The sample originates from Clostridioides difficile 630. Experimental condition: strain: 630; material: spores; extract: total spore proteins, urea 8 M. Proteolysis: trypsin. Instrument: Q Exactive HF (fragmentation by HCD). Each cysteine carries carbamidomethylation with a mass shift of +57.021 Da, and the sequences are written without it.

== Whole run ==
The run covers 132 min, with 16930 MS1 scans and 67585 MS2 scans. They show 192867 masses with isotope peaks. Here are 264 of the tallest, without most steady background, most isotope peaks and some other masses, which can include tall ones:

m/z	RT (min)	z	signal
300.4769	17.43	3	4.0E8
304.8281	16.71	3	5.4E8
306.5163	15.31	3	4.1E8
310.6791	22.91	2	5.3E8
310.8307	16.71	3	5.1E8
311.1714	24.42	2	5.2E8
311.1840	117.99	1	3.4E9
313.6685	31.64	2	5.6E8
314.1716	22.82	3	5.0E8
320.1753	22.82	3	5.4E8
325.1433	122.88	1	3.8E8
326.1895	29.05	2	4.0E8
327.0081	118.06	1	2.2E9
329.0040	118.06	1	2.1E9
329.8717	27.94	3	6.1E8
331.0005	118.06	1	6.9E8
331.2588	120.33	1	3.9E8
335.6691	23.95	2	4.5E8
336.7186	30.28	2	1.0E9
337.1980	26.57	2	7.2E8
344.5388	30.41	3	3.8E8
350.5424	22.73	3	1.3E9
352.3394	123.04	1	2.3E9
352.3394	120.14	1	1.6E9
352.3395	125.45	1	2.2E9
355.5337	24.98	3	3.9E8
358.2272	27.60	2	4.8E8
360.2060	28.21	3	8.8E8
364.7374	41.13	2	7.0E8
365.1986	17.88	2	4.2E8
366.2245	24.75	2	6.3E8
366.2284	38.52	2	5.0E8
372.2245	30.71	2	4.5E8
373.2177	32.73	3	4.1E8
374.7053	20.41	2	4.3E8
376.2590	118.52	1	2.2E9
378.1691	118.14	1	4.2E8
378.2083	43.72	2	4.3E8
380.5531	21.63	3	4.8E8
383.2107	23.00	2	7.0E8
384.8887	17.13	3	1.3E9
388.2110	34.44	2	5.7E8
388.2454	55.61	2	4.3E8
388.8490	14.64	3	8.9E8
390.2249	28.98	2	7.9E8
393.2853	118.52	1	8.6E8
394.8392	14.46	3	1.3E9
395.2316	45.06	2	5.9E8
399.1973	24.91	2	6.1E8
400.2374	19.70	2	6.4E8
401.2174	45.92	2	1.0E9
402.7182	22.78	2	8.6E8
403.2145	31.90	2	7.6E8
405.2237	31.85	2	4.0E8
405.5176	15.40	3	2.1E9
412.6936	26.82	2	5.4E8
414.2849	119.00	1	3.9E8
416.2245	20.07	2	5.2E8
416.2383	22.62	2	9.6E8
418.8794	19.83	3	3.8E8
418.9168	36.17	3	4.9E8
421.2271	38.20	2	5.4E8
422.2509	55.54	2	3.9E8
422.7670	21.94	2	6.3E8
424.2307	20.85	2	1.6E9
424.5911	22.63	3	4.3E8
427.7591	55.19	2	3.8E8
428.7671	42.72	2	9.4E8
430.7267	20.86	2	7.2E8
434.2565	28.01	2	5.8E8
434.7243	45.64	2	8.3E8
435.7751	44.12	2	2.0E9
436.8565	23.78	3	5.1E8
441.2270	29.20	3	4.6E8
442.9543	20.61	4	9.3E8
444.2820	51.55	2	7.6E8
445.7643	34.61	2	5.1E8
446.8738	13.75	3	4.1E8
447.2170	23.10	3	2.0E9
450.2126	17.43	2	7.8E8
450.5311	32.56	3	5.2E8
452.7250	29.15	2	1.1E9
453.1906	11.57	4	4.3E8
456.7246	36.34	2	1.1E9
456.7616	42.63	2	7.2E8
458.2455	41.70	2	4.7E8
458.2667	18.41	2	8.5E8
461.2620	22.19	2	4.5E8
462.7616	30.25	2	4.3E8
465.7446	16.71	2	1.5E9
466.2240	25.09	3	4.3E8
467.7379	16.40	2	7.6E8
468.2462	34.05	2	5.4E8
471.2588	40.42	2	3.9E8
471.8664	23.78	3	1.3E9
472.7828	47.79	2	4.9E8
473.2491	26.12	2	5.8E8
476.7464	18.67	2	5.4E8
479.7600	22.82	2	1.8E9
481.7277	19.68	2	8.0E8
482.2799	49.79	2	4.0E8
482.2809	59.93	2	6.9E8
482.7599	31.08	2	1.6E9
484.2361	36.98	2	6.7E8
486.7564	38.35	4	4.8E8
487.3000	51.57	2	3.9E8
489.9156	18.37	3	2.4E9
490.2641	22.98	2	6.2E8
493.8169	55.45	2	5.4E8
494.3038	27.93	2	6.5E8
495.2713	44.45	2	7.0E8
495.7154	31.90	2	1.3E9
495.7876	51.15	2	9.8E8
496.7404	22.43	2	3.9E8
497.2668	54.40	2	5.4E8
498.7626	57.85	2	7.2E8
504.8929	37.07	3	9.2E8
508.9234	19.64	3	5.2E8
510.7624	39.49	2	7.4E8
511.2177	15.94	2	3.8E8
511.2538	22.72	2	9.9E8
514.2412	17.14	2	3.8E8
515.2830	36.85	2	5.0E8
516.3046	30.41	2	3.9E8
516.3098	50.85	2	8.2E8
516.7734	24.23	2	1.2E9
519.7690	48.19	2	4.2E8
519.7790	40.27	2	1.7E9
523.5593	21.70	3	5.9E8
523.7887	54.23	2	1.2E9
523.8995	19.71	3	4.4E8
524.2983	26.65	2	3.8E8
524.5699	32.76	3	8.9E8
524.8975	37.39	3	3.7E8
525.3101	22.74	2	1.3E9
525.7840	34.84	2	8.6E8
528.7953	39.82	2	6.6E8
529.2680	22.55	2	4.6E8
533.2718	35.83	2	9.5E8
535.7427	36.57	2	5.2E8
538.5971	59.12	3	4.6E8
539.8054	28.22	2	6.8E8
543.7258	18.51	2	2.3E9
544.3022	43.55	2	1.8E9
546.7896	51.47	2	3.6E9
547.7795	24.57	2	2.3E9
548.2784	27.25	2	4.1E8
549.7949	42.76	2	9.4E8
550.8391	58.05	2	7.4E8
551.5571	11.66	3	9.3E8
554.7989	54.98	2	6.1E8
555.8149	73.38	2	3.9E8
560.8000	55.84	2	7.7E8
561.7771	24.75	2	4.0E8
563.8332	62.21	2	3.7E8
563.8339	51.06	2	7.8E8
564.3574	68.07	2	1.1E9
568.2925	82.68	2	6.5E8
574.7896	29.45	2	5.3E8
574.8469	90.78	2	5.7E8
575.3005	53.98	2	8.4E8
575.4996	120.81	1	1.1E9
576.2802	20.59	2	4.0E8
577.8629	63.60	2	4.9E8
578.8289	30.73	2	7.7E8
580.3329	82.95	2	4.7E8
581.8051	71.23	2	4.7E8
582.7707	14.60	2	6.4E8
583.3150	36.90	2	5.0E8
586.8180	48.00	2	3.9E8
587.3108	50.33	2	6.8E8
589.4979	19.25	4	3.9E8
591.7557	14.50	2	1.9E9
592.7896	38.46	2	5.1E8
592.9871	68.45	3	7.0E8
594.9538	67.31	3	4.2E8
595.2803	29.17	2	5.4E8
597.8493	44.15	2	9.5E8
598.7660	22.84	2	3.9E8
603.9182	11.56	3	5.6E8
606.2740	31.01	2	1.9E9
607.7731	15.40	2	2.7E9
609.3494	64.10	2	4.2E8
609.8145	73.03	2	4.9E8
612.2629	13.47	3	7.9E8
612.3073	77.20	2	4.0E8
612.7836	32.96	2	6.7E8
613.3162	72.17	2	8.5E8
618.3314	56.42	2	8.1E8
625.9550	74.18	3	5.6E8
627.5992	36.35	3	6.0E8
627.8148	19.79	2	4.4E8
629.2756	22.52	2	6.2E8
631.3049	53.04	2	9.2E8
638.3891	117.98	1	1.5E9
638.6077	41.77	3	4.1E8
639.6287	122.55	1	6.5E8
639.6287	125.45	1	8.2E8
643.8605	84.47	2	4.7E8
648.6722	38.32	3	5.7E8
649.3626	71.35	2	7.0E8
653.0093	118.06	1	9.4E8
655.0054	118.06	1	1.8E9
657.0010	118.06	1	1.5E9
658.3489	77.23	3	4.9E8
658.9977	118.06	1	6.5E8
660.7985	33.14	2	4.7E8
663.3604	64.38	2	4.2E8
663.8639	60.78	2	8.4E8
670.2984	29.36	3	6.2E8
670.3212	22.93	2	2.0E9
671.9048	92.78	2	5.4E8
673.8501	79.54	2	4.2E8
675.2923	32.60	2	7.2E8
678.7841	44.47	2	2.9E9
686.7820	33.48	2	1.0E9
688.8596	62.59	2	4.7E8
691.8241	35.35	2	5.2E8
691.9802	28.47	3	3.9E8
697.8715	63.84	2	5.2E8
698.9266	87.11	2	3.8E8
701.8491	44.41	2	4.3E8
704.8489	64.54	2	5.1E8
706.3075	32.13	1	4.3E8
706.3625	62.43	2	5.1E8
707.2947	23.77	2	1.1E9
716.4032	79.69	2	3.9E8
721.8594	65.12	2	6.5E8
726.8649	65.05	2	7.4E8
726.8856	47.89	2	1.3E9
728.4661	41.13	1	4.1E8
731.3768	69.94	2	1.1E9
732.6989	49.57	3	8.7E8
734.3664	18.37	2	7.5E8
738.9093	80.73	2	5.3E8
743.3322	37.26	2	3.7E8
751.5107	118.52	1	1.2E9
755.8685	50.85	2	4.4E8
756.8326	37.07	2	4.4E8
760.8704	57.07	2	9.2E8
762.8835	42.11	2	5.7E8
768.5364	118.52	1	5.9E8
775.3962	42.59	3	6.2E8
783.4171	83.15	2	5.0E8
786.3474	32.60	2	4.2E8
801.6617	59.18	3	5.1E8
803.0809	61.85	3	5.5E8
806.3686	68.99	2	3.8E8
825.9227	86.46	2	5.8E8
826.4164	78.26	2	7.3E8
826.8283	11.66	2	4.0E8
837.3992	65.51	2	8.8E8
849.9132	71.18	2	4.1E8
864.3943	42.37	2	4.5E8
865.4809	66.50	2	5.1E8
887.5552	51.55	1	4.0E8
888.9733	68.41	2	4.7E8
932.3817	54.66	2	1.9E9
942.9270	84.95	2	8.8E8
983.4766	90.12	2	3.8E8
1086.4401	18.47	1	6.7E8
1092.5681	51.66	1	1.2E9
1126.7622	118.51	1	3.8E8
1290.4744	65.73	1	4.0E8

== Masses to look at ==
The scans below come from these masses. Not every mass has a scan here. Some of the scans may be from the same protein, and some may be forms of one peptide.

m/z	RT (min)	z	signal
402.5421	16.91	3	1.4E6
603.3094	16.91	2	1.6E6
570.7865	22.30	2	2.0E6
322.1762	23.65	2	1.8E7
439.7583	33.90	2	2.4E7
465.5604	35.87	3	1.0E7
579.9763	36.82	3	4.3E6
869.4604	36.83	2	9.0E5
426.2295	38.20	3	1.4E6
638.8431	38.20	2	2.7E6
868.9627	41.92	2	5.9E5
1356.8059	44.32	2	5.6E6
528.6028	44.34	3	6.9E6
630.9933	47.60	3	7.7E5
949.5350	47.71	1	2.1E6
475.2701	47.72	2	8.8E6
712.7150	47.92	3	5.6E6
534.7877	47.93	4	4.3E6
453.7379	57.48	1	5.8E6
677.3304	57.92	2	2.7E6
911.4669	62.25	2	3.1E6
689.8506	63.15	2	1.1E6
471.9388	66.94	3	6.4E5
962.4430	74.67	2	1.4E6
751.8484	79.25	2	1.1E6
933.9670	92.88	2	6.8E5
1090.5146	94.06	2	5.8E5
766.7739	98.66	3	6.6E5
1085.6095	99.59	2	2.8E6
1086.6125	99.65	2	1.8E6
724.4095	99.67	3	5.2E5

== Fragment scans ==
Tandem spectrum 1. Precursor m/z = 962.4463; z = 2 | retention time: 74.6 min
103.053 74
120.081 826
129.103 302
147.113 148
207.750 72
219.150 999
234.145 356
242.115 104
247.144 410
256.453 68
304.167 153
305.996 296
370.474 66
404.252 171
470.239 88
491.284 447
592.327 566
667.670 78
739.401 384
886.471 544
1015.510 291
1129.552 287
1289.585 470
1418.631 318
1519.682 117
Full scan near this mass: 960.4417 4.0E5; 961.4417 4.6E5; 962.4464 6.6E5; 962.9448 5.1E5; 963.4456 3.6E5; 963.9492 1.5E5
Peptide: VFGTTECNEFFTSGLSK
Probability correct: 0.99
Close rivals: none in contention
Fragment ions: 147.113 [y1], 234.145 [y2], 404.252 [y4], 491.284 [y5], 592.327 [y6], 739.401 [y7], 886.471 [y8], 1015.510 [y9], 1129.552 [y10], 1289.585 [y11], 1418.631 [y12], 1519.682 [y13], 247.144 [b2], 304.167 [b3], 129.103 [y1-H2O], 219.150 [a2], 120.081 [imm F]

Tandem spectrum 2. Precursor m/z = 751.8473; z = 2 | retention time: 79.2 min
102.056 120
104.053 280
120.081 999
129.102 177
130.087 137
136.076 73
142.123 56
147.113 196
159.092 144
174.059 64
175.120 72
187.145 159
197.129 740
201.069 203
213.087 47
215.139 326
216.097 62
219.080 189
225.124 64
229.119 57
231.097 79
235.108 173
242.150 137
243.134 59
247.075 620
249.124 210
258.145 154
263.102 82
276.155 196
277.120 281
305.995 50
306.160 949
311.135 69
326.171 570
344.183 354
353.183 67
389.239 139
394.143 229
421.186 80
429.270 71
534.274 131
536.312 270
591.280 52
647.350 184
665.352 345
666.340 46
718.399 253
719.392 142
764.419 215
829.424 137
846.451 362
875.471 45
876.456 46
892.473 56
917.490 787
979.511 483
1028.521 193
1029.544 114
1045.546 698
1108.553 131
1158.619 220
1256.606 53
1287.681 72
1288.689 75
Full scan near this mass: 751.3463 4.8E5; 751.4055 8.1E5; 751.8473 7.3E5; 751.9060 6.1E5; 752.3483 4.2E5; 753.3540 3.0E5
Peptide: MDFESQVEFLEK with an M+1 precursor
Probability correct: 0.99
Close rivals: none in contention
Fragment ions: 147.113 [y1], 276.155 [y2], 389.239 [y3], 536.312 [y4], 665.352 [y5], 764.419 [y6], 892.473 [y7], 979.511 [y8], 1108.553 [y9], 247.075 [b2], 394.143 [b3], 129.102 [y1-H2O], 130.087 [y1-NH3], 258.145 [y2-H2O], 219.080 [a2], 102.056 [imm E], 104.053 [imm M], 120.081 [imm F]

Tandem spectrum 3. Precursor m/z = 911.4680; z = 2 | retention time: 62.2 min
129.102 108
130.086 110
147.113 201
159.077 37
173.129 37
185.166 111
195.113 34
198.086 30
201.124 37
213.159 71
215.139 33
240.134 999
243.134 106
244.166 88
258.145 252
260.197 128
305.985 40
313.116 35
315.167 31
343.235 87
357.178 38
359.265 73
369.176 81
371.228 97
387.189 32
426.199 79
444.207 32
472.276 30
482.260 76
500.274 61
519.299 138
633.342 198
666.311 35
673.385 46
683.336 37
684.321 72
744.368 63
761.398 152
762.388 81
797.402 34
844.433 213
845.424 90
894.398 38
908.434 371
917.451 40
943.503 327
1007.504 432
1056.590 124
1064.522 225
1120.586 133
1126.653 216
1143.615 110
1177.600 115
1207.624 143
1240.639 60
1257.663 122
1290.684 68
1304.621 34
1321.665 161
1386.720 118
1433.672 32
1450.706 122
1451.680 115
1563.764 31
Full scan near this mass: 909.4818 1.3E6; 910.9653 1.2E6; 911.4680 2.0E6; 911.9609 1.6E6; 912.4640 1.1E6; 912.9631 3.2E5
Peptide: GTVIENSIVM[+15.9949]QNCVIK with an M+1 precursor
Probability correct: 0.99
Close rivals: none in contention
Fragment ions: 147.113 [y1], 260.197 [y2], 359.265 [y3], 519.299 [y4], 633.342 [y5], 761.398 [y6], 908.434 [y7], 1007.504 [y8], 1120.586 [y9], 1207.624 [y10], 1321.665 [y11], 1450.706 [y12], 159.077 [b2], 258.145 [b3], 371.228 [b4], 500.274 [b5], 129.102 [y1-H2O], 130.086 [y1-NH3], 744.368 [y6-NH3], 844.433 [y7-CH4SO], 943.503 [y8-CH4SO], 1056.590 [y9-CH4SO], 1143.615 [y10-CH4SO], 1257.663 [y11-CH4SO], 1304.621 [y11-NH3], 1433.672 [y12-NH3], 240.134 [b3-H2O], 482.260 [b5-H2O], 683.336 [b7-H2O], 684.321 [b7-NH3], 797.402 [b8-NH3], 343.235 [a4], 472.276 [a5], 173.129 [TV-CO internal], 185.166 [VI-CO internal], 201.124 [TV internal], 213.159 [VI internal], 215.139 [IE-CO internal], 243.134 [IE internal], 315.167 [NSI internal], 357.178 [IEN internal], 444.207 [IENS internal]

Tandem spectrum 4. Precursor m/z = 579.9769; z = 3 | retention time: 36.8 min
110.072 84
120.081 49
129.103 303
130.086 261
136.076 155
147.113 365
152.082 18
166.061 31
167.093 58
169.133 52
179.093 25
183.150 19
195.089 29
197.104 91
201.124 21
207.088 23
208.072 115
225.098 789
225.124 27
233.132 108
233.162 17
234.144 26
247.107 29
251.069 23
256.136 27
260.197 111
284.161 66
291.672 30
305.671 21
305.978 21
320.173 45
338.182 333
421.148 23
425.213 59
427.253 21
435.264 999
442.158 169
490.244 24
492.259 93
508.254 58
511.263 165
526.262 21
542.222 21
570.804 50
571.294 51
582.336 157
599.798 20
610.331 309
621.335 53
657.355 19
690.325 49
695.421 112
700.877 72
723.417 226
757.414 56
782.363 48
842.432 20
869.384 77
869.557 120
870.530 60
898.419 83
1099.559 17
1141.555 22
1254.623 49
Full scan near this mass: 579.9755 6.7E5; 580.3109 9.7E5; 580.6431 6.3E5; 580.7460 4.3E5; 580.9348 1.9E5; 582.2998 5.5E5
Peptide: SHLSTIDDPREQVIK
Probability correct: 0.99
Close rivals: none in contention
Fragment ions: 147.113 [y1], 260.197 [y2], 435.264 [y7^2+], 1099.559 [y9], 657.355 [y11^2+], 700.877 [y12^2+], 757.414 [y13^2+], 225.098 [b2], 338.182 [b3], 425.213 [b4], 526.262 [b5], 320.173 [b6^2+], 869.384 [b8], 690.325 [b12^2+], 129.103 [y1-H2O], 130.086 [y1-NH3], 207.088 [b2-H2O], 508.254 [b5-H2O], 621.335 [b6-H2O], 197.104 [a2], 201.124 [LS internal], 511.263 [PREQ internal], 610.331 [PREQV internal], 723.417 [PREQVI internal], 110.072 [imm H]

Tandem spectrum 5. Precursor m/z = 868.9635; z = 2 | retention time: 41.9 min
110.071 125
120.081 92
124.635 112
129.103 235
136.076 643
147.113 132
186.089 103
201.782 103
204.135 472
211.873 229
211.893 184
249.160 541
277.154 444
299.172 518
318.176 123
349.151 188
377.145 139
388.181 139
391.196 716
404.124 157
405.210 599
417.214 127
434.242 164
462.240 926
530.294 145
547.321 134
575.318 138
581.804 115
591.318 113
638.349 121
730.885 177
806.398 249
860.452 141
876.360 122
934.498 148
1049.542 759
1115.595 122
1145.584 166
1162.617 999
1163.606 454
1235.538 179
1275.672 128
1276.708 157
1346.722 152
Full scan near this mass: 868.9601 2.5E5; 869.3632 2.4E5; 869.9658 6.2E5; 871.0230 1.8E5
Peptide: LYNAILDKNTSVSNGK
Probability correct: 0.99
Close rivals: none in contention
Fragment ions: 147.113 [y1], 204.135 [y2], 318.176 [y3], 405.210 [y4], 591.318 [y6], 806.398 [y8], 934.498 [y9], 1049.542 [y10], 1162.617 [y11], 581.804 [y11^2+], 1275.672 [y12], 638.349 [y12^2+], 1346.722 [y13], 730.885 [y14^2+], 277.154 [b2], 391.196 [b3], 462.240 [b4], 575.318 [b5], 129.103 [y1-H2O], 388.181 [y4-NH3], 1145.584 [y11-NH3], 249.160 [a2], 434.242 [a4], 547.321 [a5], 860.452 [parent-NH3^2+], 186.089 [NA internal], 299.172 [NAI internal], 349.151 [YNA internal], 136.076 [imm Y]

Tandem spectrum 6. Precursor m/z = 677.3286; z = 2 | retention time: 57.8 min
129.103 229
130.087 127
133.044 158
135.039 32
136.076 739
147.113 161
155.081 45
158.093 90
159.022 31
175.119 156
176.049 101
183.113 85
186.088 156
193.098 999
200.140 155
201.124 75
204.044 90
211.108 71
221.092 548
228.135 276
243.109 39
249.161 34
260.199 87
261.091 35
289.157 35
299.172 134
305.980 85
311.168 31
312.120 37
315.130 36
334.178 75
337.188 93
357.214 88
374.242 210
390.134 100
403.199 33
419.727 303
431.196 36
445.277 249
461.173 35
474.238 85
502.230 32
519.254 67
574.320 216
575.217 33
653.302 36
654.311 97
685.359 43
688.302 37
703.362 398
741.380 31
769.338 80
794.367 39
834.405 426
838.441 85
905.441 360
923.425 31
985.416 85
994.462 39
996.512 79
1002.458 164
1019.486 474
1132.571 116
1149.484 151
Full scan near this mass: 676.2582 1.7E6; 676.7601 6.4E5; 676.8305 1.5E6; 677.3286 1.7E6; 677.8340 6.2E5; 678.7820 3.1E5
Peptide: GYLNAMEEANLK with an M+1 precursor
Probability correct: 0.99
Close rivals: none in contention
Fragment ions: 147.113 [y1], 260.199 [y2], 374.242 [y3], 445.277 [y4], 574.320 [y5], 703.362 [y6], 834.405 [y7], 905.441 [y8], 1019.486 [y9], 1132.571 [y10], 221.092 [b2], 334.178 [b3], 519.254 [b5], 129.103 [y1-H2O], 130.087 [y1-NH3], 357.214 [y3-NH3], 685.359 [y6-H2O], 1002.458 [y9-NH3], 431.196 [b4-NH3], 502.230 [b5-NH3], 193.098 [a2], 158.093 [NA-CO internal], 186.088 [NA internal], 200.140 [LN-CO internal], 228.135 [LN internal], 261.091 [ME internal], 299.172 [LNA internal], 315.130 [EAN internal], 390.134 [MEE internal], 461.173 [AMEE internal], 136.076 [imm Y]

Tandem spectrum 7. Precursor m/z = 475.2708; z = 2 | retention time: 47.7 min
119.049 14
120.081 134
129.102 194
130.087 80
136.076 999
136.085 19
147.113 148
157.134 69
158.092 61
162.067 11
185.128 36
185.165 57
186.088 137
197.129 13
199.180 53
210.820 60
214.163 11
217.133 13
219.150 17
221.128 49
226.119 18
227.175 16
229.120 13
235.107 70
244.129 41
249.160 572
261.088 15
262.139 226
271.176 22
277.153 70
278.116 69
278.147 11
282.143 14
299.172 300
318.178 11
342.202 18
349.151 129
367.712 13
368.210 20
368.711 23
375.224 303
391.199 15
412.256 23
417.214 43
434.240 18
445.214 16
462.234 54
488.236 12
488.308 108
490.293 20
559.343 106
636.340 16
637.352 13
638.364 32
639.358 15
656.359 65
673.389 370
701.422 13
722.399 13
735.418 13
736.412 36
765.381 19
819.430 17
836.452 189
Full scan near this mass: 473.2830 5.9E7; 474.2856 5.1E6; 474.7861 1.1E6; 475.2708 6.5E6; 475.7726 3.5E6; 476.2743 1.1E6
Relative to scan 5, the neutral mass is about 787.39 Da lighter. Recurring here: that scan's b2, b3, b4 and y1. Shifted by that mass: that scan's y11 to 375.224 (y3 here), y13 to 559.343 (y5 here).
Peptide: LYNAILDK
Probability correct: 0.99
Close rivals: none in contention
Fragment ions: 147.113 [y1], 262.139 [y2], 375.224 [y3], 488.308 [y4], 559.343 [y5], 673.389 [y6], 836.452 [y7], 277.153 [b2], 391.199 [b3], 462.234 [b4], 129.102 [y1-H2O], 130.087 [y1-NH3], 244.129 [y2-H2O], 656.359 [y6-NH3], 819.430 [y7-NH3], 249.160 [a2], 434.240 [a4], 157.134 [AI-CO internal], 158.092 [NA-CO internal], 185.128 [AI internal], 186.088 [NA internal], 199.180 [IL-CO internal], 227.175 [IL internal], 229.120 [LD internal], 278.116 [YN internal], 299.172 [NAI internal], 342.202 [ILD internal], 349.151 [YNA internal], 412.256 [NAIL internal], 136.076 [imm Y]

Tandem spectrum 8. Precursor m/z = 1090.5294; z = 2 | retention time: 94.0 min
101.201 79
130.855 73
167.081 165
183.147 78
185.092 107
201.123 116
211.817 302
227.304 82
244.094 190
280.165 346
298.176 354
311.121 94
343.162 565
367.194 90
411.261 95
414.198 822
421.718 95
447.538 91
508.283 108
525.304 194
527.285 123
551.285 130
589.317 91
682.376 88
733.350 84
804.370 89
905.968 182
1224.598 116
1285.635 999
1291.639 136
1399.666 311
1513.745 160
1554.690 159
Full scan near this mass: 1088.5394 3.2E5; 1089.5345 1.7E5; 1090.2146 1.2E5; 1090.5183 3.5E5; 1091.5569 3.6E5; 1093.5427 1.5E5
Peptide: unidentified

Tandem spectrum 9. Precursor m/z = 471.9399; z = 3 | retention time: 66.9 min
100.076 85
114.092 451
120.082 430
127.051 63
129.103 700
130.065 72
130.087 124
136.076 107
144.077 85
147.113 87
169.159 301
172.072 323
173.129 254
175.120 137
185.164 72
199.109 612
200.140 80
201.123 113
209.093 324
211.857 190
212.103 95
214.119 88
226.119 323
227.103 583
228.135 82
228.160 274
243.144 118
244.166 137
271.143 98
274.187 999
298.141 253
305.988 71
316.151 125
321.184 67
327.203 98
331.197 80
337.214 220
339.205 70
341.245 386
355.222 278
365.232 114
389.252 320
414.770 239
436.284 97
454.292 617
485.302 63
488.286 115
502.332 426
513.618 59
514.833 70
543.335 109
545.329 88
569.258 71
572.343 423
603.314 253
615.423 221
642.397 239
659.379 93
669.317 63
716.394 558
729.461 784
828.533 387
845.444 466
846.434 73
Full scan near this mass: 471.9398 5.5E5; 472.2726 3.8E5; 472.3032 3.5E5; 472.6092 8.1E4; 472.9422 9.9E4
Peptide: NGVDSLVNIINKK
Probability correct: 0.99
Close rivals: none in contention
Fragment ions: 147.113 [y1], 389.252 [y3], 502.332 [y4], 615.423 [y5], 729.461 [y6], 365.232 [y6^2+], 828.533 [y7], 414.770 [y7^2+], 514.833 [y9^2+], 572.343 [y10^2+], 172.072 [b2], 271.143 [b3], 129.103 [y1-H2O], 130.087 [y1-NH3], 485.302 [y4-NH3], 569.258 [b6-NH3], 144.077 [a2], 243.144 [a3], 298.141 [DSL-H2O internal], 316.151 [DSL internal], 327.203 [LVN internal]
Likely also present: KPFAVVLNTLSPK, 3+, precursor 471.96. Ions: 244.166 [y2], 331.197 [y3], 543.335 [b5], 545.329 [y5], 642.397 [b6], 659.379 [y6]

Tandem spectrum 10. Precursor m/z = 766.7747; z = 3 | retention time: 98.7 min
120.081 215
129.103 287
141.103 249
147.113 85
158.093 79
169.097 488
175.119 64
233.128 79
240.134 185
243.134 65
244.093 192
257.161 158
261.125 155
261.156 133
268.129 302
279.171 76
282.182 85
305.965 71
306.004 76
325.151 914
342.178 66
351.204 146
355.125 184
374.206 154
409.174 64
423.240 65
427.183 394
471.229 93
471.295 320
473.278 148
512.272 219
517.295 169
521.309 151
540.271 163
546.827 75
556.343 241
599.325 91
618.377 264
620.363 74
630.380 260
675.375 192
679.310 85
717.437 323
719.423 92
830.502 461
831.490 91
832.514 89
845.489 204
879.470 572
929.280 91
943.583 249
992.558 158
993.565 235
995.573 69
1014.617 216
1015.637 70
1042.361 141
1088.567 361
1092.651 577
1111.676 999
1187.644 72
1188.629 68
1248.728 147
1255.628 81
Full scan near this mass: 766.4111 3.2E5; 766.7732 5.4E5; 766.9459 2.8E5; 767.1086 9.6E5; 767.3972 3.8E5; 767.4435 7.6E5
Peptide: KASAIFVQQDVPAISIIQELK
Probability correct: 0.99
Close rivals: none in contention
Fragment ions: 147.113 [y1], 517.295 [y4], 630.380 [y5], 830.502 [y7], 943.583 [y8], 1014.617 [y9], 1111.676 [y10], 556.343 [y10^2+], 471.295 [b5], 717.437 [b7], 845.489 [b8], 423.240 [b8^2+], 1088.567 [b10], 1187.644 [b11], 129.103 [y1-H2O], 282.182 [PAI internal], 120.081 [imm F]

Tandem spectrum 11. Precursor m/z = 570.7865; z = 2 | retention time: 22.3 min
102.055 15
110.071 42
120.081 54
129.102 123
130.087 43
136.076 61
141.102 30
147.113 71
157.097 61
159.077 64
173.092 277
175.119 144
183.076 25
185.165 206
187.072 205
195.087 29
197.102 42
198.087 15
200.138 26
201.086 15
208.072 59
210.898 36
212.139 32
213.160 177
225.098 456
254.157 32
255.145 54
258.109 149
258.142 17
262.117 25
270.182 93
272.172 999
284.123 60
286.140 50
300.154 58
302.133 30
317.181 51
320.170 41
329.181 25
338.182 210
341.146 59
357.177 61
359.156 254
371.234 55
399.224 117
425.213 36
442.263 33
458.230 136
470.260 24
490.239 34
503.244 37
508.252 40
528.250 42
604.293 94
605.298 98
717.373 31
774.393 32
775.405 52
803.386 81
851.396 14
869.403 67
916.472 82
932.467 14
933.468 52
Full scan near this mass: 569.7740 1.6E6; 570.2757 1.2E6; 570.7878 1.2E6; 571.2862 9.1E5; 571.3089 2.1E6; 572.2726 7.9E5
Against scan 4, this peptide measures about 597.35 Da lighter. Shared peaks include scan 4's b2, b3, b4 and b8.
Peptide: SHLSTIDDPR
Probability correct: 0.99
Close rivals: none in contention
Fragment ions: 175.119 [y1], 272.172 [y2], 803.386 [y7], 916.472 [y8], 225.098 [b2], 338.182 [b3], 425.213 [b4], 869.403 [b8], 255.145 [y2-NH3], 320.170 [b3-H2O], 508.252 [b5-H2O], 851.396 [b8-H2O], 197.102 [a2], 110.071 [imm H]

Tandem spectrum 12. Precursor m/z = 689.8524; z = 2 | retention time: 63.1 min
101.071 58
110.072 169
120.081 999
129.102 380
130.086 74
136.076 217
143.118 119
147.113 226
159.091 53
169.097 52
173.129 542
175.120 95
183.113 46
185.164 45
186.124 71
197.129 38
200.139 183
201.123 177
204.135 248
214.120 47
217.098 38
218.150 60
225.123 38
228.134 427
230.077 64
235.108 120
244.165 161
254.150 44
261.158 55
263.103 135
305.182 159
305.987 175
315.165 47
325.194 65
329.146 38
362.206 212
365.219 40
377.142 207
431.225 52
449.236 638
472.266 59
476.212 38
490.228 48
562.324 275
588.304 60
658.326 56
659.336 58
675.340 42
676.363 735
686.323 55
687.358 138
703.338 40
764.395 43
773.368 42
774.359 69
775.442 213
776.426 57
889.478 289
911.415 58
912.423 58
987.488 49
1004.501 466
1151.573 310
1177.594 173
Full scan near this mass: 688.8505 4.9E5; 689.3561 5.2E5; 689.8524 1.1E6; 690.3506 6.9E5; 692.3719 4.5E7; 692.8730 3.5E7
Peptide: GGIFDNVNISGTGK
Probability correct: 0.99
Close rivals: none in contention
Fragment ions: 147.113 [y1], 204.135 [y2], 305.182 [y3], 362.206 [y4], 449.236 [y5], 562.324 [y6], 676.363 [y7], 775.442 [y8], 889.478 [y9], 1004.501 [y10], 1151.573 [y11], 228.134 [b3], 490.228 [b5], 703.338 [b7], 129.102 [y1-H2O], 130.086 [y1-NH3], 186.124 [y2-H2O], 431.225 [y5-H2O], 659.336 [y7-NH3], 987.488 [y10-NH3], 686.323 [b7-NH3], 200.139 [a3], 173.129 [IS-CO internal], 183.113 [IS-H2O internal], 201.123 [IS internal], 214.120 [NV internal], 230.077 [DN internal], 235.108 [FD-CO internal], 261.158 [IF internal], 263.103 [FD internal], 315.165 [NIS internal], 329.146 [DNV internal], 476.212 [FDNV internal], 120.081 [imm F]

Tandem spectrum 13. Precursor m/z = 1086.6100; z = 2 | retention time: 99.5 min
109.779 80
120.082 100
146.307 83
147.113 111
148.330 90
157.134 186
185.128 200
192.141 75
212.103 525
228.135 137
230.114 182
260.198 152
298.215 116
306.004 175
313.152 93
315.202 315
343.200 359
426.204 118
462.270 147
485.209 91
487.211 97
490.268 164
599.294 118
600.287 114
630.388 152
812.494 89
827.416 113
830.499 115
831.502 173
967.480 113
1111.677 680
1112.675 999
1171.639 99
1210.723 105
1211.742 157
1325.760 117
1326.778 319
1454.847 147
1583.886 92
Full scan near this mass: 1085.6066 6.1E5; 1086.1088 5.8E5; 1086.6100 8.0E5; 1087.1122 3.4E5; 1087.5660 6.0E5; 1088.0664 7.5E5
Peptide: ASAIFVQQDVPAISIIQELK with an M+2 precursor
Probability correct: 0.98
Close rivals: none in contention
Fragment ions: 147.113 [y1], 260.198 [y2], 630.388 [y5], 830.499 [y7], 1111.677 [y10], 1325.760 [y12], 230.114 [b3], 343.200 [b4], 490.268 [b5], 812.494 [y7-H2O], 212.103 [b3-H2O], 315.202 [a4], 462.270 [a5], 120.082 [imm F], 831.502 [y7 iso1], 1112.675 [y10 iso1]

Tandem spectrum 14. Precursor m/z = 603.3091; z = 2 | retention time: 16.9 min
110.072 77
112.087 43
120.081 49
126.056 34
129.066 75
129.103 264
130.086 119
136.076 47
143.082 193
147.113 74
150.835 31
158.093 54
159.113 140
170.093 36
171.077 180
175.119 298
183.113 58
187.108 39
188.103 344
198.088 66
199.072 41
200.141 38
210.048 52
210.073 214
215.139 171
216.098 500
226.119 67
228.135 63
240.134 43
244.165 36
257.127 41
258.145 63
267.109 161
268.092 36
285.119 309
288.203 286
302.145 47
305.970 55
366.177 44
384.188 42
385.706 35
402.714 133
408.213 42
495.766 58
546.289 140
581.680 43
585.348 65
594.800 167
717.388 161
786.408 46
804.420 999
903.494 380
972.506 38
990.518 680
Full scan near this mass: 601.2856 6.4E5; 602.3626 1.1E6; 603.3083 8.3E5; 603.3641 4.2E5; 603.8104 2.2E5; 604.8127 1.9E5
Peptide: NTSVSN[+0.9840]GKELR
Probability correct: 0.95
Close rivals: none in contention
Fragment ions: 175.119 [y1], 288.203 [y2], 717.388 [y6], 804.420 [y7], 402.714 [y7^2+], 903.494 [y8], 990.518 [y9], 495.766 [y9^2+], 546.289 [y10^2+], 216.098 [b2], 158.093 [y1-NH3], 786.408 [y7-H2O], 972.506 [y9-H2O], 198.088 [b2-H2O], 199.072 [b2-NH3], 285.119 [b3-H2O], 384.188 [b4-H2O], 188.103 [a2], 594.800 [parent-NH3^2+], 159.113 [SV-CO internal], 187.108 [SV internal], 240.134 [KE-H2O internal], 258.145 [KE internal], 112.087 [imm R-NH3]

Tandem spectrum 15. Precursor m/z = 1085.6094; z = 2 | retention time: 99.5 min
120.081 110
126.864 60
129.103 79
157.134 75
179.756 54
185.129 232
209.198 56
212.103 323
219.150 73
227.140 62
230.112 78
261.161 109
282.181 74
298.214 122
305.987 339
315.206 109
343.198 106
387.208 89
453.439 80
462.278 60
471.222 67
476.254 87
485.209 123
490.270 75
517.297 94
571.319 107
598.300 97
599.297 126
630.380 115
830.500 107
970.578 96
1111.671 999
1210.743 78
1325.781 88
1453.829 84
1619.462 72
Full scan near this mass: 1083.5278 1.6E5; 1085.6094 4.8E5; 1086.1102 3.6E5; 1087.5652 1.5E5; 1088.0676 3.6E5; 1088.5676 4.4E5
Relative to scan 10, this peptide measures about 128.10 Da lighter. Shared peaks include scan 10's y4, y5, y7 and y10. Moved by the same mass: scan 10's b5 to 343.198 (b4 here).
Peptide: ASAIFVQQDVPAISIIQELK
Probability correct: 0.99
Close rivals: none in contention
Fragment ions: 517.297 [y4], 630.380 [y5], 830.500 [y7], 1111.671 [y10], 1210.743 [y11], 1325.781 [y12], 1453.829 [y13], 230.112 [b3], 343.198 [b4], 490.270 [b5], 129.103 [y1-H2O], 212.103 [b3-H2O], 571.319 [b6-H2O], 315.206 [a4], 157.134 [AI-CO internal], 185.129 [AI internal], 261.161 [IF internal], 282.181 [PAI internal], 471.222 [VQQD internal], 120.081 [imm F]

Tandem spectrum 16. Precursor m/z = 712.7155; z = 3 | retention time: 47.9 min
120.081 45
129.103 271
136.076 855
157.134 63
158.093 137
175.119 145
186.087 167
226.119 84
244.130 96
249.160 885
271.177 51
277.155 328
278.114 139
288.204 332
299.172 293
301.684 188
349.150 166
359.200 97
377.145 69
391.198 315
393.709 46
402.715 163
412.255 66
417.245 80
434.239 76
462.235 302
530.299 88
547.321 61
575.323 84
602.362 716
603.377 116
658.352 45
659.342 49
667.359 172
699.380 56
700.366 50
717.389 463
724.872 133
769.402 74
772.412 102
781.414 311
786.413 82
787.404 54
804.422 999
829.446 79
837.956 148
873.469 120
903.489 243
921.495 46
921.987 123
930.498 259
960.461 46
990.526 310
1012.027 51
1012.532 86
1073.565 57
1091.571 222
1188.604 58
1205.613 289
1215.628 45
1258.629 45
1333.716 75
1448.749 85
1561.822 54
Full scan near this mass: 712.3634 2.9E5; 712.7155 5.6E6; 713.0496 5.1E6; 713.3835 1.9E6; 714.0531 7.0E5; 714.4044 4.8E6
Against scan 14, this peptide measures about 930.52 Da heavier. Recurring here: scan 14's y1, y2, y6, y7, y7^2+, y8 and y9.
Peptide: LYNAILDKNTSVSN[+0.9840]GKELR
Probability correct: 0.99
Close rivals: none in contention
Fragment ions: 175.119 [y1], 288.204 [y2], 417.245 [y3], 602.362 [y5], 301.684 [y5^2+], 717.389 [y6], 359.200 [y6^2+], 804.422 [y7], 402.715 [y7^2+], 903.489 [y8], 990.526 [y9], 1091.571 [y10], 1205.613 [y11], 1333.716 [y12], 667.359 [y12^2+], 1448.749 [y13], 724.872 [y13^2+], 1561.822 [y14], 781.414 [y14^2+], 837.956 [y15^2+], 873.469 [y16^2+], 930.498 [y17^2+], 1012.027 [y18^2+], 277.155 [b2], 391.198 [b3], 462.235 [b4], 575.323 [b5], 158.093 [y1-NH3], 271.177 [y2-NH3], 699.380 [y6-H2O], 700.366 [y6-NH3], 393.709 [y7-H2O^2+], 1073.565 [y10-H2O], 772.412 [y14-H2O^2+], 829.446 [y15-NH3^2+], 921.495 [y17-H2O^2+], 921.987 [y17-NH3^2+], 1215.628 [b11-H2O], 658.352 [b12-NH3^2+], 249.160 [a2], 434.239 [a4], 547.321 [a5], 186.087 [NA internal], 244.130 [DK internal], 278.114 [YN internal], 299.172 [NAI internal], 349.150 [YNA internal], 412.255 [NAIL internal], 136.076 [imm Y], 1012.532 [y18^2+ iso1]

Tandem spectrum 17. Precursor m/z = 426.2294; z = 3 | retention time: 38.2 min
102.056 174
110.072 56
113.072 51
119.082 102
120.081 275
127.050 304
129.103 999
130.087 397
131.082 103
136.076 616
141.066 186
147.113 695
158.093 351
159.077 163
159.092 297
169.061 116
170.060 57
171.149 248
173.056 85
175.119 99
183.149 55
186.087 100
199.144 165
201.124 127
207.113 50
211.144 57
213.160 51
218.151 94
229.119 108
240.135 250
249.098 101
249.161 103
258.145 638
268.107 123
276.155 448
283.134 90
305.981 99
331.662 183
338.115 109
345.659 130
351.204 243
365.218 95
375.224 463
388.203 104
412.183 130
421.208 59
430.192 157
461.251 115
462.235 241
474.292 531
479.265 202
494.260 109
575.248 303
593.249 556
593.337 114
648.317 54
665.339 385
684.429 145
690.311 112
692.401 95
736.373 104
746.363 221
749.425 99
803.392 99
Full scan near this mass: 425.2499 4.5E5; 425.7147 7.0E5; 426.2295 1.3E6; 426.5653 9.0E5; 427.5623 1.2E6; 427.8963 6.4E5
Peptide: GDEKYPLVVEK
Probability correct: 0.99
Close rivals: none in contention
Fragment ions: 147.113 [y1], 276.155 [y2], 375.224 [y3], 474.292 [y4], 684.429 [y6], 173.056 [b2], 430.192 [b4], 690.311 [b6], 345.659 [b6^2+], 803.392 [b7], 129.103 [y1-H2O], 130.087 [y1-NH3], 258.145 [y2-H2O], 412.183 [b4-H2O], 575.248 [b5-H2O], 171.149 [VV-CO internal], 183.149 [PL-CO internal], 199.144 [VV internal], 201.124 [VE-CO internal], 211.144 [PL internal], 213.160 [LV internal], 229.119 [VE internal], 421.208 [EKY internal], 102.056 [imm E], 136.076 [imm Y]
Likely also present: NAWQGFK, 2+, precursor 425.71. Ions: 186.087 [b2], 351.204 [y3], 479.265 [y4], 665.339 [y5], 736.373 [y6]

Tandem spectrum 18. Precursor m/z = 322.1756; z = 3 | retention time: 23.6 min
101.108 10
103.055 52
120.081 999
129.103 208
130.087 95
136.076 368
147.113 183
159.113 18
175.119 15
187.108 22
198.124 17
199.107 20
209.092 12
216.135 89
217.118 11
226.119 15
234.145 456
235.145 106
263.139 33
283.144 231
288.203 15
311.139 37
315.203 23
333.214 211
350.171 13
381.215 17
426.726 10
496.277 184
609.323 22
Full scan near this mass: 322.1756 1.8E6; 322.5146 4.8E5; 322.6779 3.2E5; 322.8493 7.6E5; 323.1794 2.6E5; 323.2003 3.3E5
Peptide: KPDQVYSK
Probability correct: 0.85
Close rivals: none in contention
Fragment ions: 147.113 [y1], 234.145 [y2], 199.107 [y3^2+], 496.277 [y4], 129.103 [y1-H2O], 130.087 [y1-NH3], 216.135 [y2-H2O], 217.118 [y2-NH3], 226.119 [b4-H2O^2+], 101.108 [a1], 235.145 [VY-CO internal], 263.139 [VY internal], 350.171 [VYS internal], 136.076 [imm Y]

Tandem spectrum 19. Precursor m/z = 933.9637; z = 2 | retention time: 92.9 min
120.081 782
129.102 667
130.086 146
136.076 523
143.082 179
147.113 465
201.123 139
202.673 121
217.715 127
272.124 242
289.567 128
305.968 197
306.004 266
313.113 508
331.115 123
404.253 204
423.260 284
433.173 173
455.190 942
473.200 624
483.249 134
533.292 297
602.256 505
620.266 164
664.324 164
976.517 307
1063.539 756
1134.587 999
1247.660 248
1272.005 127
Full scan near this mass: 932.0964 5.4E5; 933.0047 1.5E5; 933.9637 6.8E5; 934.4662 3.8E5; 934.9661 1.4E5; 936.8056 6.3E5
Peptide: [+43.0058]-VENSFIASGCLIEGTVK
Probability correct: 0.90
Close rivals: none in contention
Fragment ions: 147.113 [y1], 404.253 [y4], 533.292 [y5], 976.517 [y9], 1063.539 [y10], 1134.587 [y11], 1247.660 [y12], 143.082 [b1], 272.124 [b2], 473.200 [b4], 620.266 [b5], 129.102 [y1-H2O], 130.086 [y1-NH3], 455.190 [b4-H2O], 602.256 [b5-H2O], 201.123 [TV internal], 120.081 [imm F]

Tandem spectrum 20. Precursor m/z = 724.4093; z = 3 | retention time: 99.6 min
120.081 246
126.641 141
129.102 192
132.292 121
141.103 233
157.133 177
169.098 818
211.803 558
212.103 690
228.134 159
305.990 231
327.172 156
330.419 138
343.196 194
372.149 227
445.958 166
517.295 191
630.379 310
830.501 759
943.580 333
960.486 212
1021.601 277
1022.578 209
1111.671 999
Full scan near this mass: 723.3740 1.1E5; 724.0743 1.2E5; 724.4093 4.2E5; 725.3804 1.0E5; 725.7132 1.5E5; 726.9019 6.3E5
Peptide: ASAIFVQQDVPAISIIQELK with an M+1 precursor
Probability correct: 0.90
Close rivals: none in contention
Fragment ions: 517.295 [y4], 630.379 [y5], 830.501 [y7], 943.580 [y8], 1111.671 [y10], 343.196 [b4], 960.486 [b9], 129.102 [y1-H2O], 212.103 [b3-H2O], 141.103 [PA-CO internal], 169.098 [PA internal], 228.134 [VQ internal], 372.149 [QQD internal], 120.081 [imm F]

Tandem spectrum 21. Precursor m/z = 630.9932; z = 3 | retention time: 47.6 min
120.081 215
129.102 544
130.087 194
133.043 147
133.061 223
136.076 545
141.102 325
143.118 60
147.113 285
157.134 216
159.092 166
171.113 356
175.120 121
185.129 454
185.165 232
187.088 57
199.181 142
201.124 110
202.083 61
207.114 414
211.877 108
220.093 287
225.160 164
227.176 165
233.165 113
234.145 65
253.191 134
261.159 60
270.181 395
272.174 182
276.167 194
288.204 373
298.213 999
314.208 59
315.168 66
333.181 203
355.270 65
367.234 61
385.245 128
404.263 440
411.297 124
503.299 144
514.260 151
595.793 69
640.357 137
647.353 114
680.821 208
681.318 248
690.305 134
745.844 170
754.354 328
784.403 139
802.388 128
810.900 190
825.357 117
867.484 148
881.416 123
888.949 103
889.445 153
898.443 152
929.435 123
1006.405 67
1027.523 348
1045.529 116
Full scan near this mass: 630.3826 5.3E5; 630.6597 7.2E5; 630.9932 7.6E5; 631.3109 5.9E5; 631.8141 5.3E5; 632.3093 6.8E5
Peptide: IGVIFSNNFNHQDTRK with an M+1 precursor
Probability correct: 0.99
Close rivals: none in contention
Fragment ions: 147.113 [y1], 404.263 [y3], 647.353 [y5], 784.403 [y6], 898.443 [y7], 1045.529 [y8], 680.821 [y11^2+], 754.354 [y12^2+], 810.900 [y13^2+], 888.949 [y15^2+], 171.113 [b2], 270.181 [b3], 129.102 [y1-H2O], 130.087 [y1-NH3], 315.168 [y5-H2O^2+], 881.416 [y7-NH3], 1027.523 [y8-H2O], 514.260 [y8-H2O^2+], 745.844 [y12-NH3^2+], 802.388 [y13-NH3^2+], 143.118 [a2], 120.081 [imm F], 681.318 [y11^2+ iso1], 889.445 [y15^2+ iso1]

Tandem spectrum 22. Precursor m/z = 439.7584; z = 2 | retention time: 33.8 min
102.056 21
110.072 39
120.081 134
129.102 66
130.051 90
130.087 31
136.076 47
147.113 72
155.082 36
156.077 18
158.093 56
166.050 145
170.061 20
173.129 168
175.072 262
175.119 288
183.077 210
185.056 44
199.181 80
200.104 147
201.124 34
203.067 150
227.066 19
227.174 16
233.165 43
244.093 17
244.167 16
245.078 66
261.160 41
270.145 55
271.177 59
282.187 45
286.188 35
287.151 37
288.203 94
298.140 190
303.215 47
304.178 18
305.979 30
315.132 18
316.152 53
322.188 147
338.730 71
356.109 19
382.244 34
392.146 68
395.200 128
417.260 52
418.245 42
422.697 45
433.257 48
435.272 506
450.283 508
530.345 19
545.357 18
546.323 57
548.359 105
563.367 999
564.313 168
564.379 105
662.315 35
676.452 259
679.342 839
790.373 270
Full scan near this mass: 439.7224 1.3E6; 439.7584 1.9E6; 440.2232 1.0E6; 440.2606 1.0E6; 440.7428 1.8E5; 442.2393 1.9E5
Peptide: DSIIFRK
Probability correct: 0.99
Close rivals: none in contention
Fragment ions: 147.113 [y1], 303.215 [y2], 450.283 [y3], 563.367 [y4], 282.187 [y4^2+], 676.452 [y5], 338.730 [y5^2+], 382.244 [y6^2+], 203.067 [b2], 316.152 [b3], 129.102 [y1-H2O], 130.087 [y1-NH3], 286.188 [y2-NH3], 433.257 [y3-NH3], 545.357 [y4-H2O], 185.056 [b2-H2O], 298.140 [b3-H2O], 175.072 [a2], 417.260 [IFR internal], 530.345 [IIFR internal], 120.081 [imm F]

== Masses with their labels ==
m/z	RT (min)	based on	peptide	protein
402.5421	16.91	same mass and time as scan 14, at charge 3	NTSVSN[+0.9840]GKELR	glgD
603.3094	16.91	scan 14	NTSVSN[+0.9840]GKELR	glgD
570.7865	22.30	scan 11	SHLSTIDDPR	Transcriptional regulator, LacI family (Q189W9)
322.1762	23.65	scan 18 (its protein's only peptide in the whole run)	KPDQVYSK	Penicillin-binding protein 1A (A0AAN5VQ05) (rests on one peptide)
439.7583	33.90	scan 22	DSIIFRK	glgD
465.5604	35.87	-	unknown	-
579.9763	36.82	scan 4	SHLSTIDDPREQVIK	Transcriptional regulator, LacI family (Q189W9)
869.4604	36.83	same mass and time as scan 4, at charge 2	SHLSTIDDPREQVIK	Transcriptional regulator, LacI family (Q189W9)
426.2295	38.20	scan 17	GDEKYPLVVEK	glgD
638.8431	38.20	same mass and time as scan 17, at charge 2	GDEKYPLVVEK	glgD
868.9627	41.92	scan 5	LYNAILDKNTSVSNGK	glgD
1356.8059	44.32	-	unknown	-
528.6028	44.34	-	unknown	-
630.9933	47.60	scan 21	IGVIFSNNFNHQDTRK with an M+1 precursor	Transcriptional regulator, LacI family (Q189W9)
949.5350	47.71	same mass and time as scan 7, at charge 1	LYNAILDK	glgD
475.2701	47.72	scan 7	LYNAILDK	glgD
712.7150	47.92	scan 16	LYNAILDKNTSVSN[+0.9840]GKELR	glgD
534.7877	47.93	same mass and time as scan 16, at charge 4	LYNAILDKNTSVSN[+0.9840]GKELR	glgD
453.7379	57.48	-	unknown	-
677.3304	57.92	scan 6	GYLNAMEEANLK with an M+1 precursor	Transcriptional regulator, LacI family (Q189W9)
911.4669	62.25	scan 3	GTVIENSIVM[+15.9949]QNCVIK with an M+1 precursor	glgD
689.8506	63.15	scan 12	GGIFDNVNISGTGK	Polymer-forming cytoskeletal (Q183T1)
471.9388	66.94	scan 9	NGVDSLVNIINKK	Transcriptional regulator, LacI family (Q189W9)
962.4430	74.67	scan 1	VFGTTECNEFFTSGLSK	Polymer-forming cytoskeletal (Q183T1)
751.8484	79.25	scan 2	MDFESQVEFLEK with an M+1 precursor	Transcriptional regulator, LacI family (Q189W9)
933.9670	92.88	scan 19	[+43.0058]-VENSFIASGCLIEGTVK	glgD
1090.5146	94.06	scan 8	unknown	-
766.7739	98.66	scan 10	KASAIFVQQDVPAISIIQELK	Transcriptional regulator, LacI family (Q189W9)
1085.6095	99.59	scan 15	ASAIFVQQDVPAISIIQELK	Transcriptional regulator, LacI family (Q189W9)
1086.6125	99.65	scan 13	ASAIFVQQDVPAISIIQELK with an M+2 precursor	Transcriptional regulator, LacI family (Q189W9)
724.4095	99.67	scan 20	ASAIFVQQDVPAISIIQELK with an M+1 precursor	Transcriptional regulator, LacI family (Q189W9)

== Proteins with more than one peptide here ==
- Scans 1 and 12: 2 peptides of Polymer-forming cytoskeletal (CD630_28480, Q183T1). These scans cover residues 18-31 and 49-65 of its 273 residues.
- Scans 2, 4, 6, 9, 10, 11, 13, 15, 20 and 21: 8 peptides of Transcriptional regulator, LacI family (CD630_07760, Q189W9). These scans cover residues 62-77, 204-215, 223-234, 241-261 and 288-315 of its 338 residues.
- Scans 3, 5, 7, 14, 16, 17, 19 and 22: 8 peptides of Glycogen biosynthesis protein (glgD, Q18A80). These scans cover residues 294-317, 323-338 and 343-372 of its 376 residues.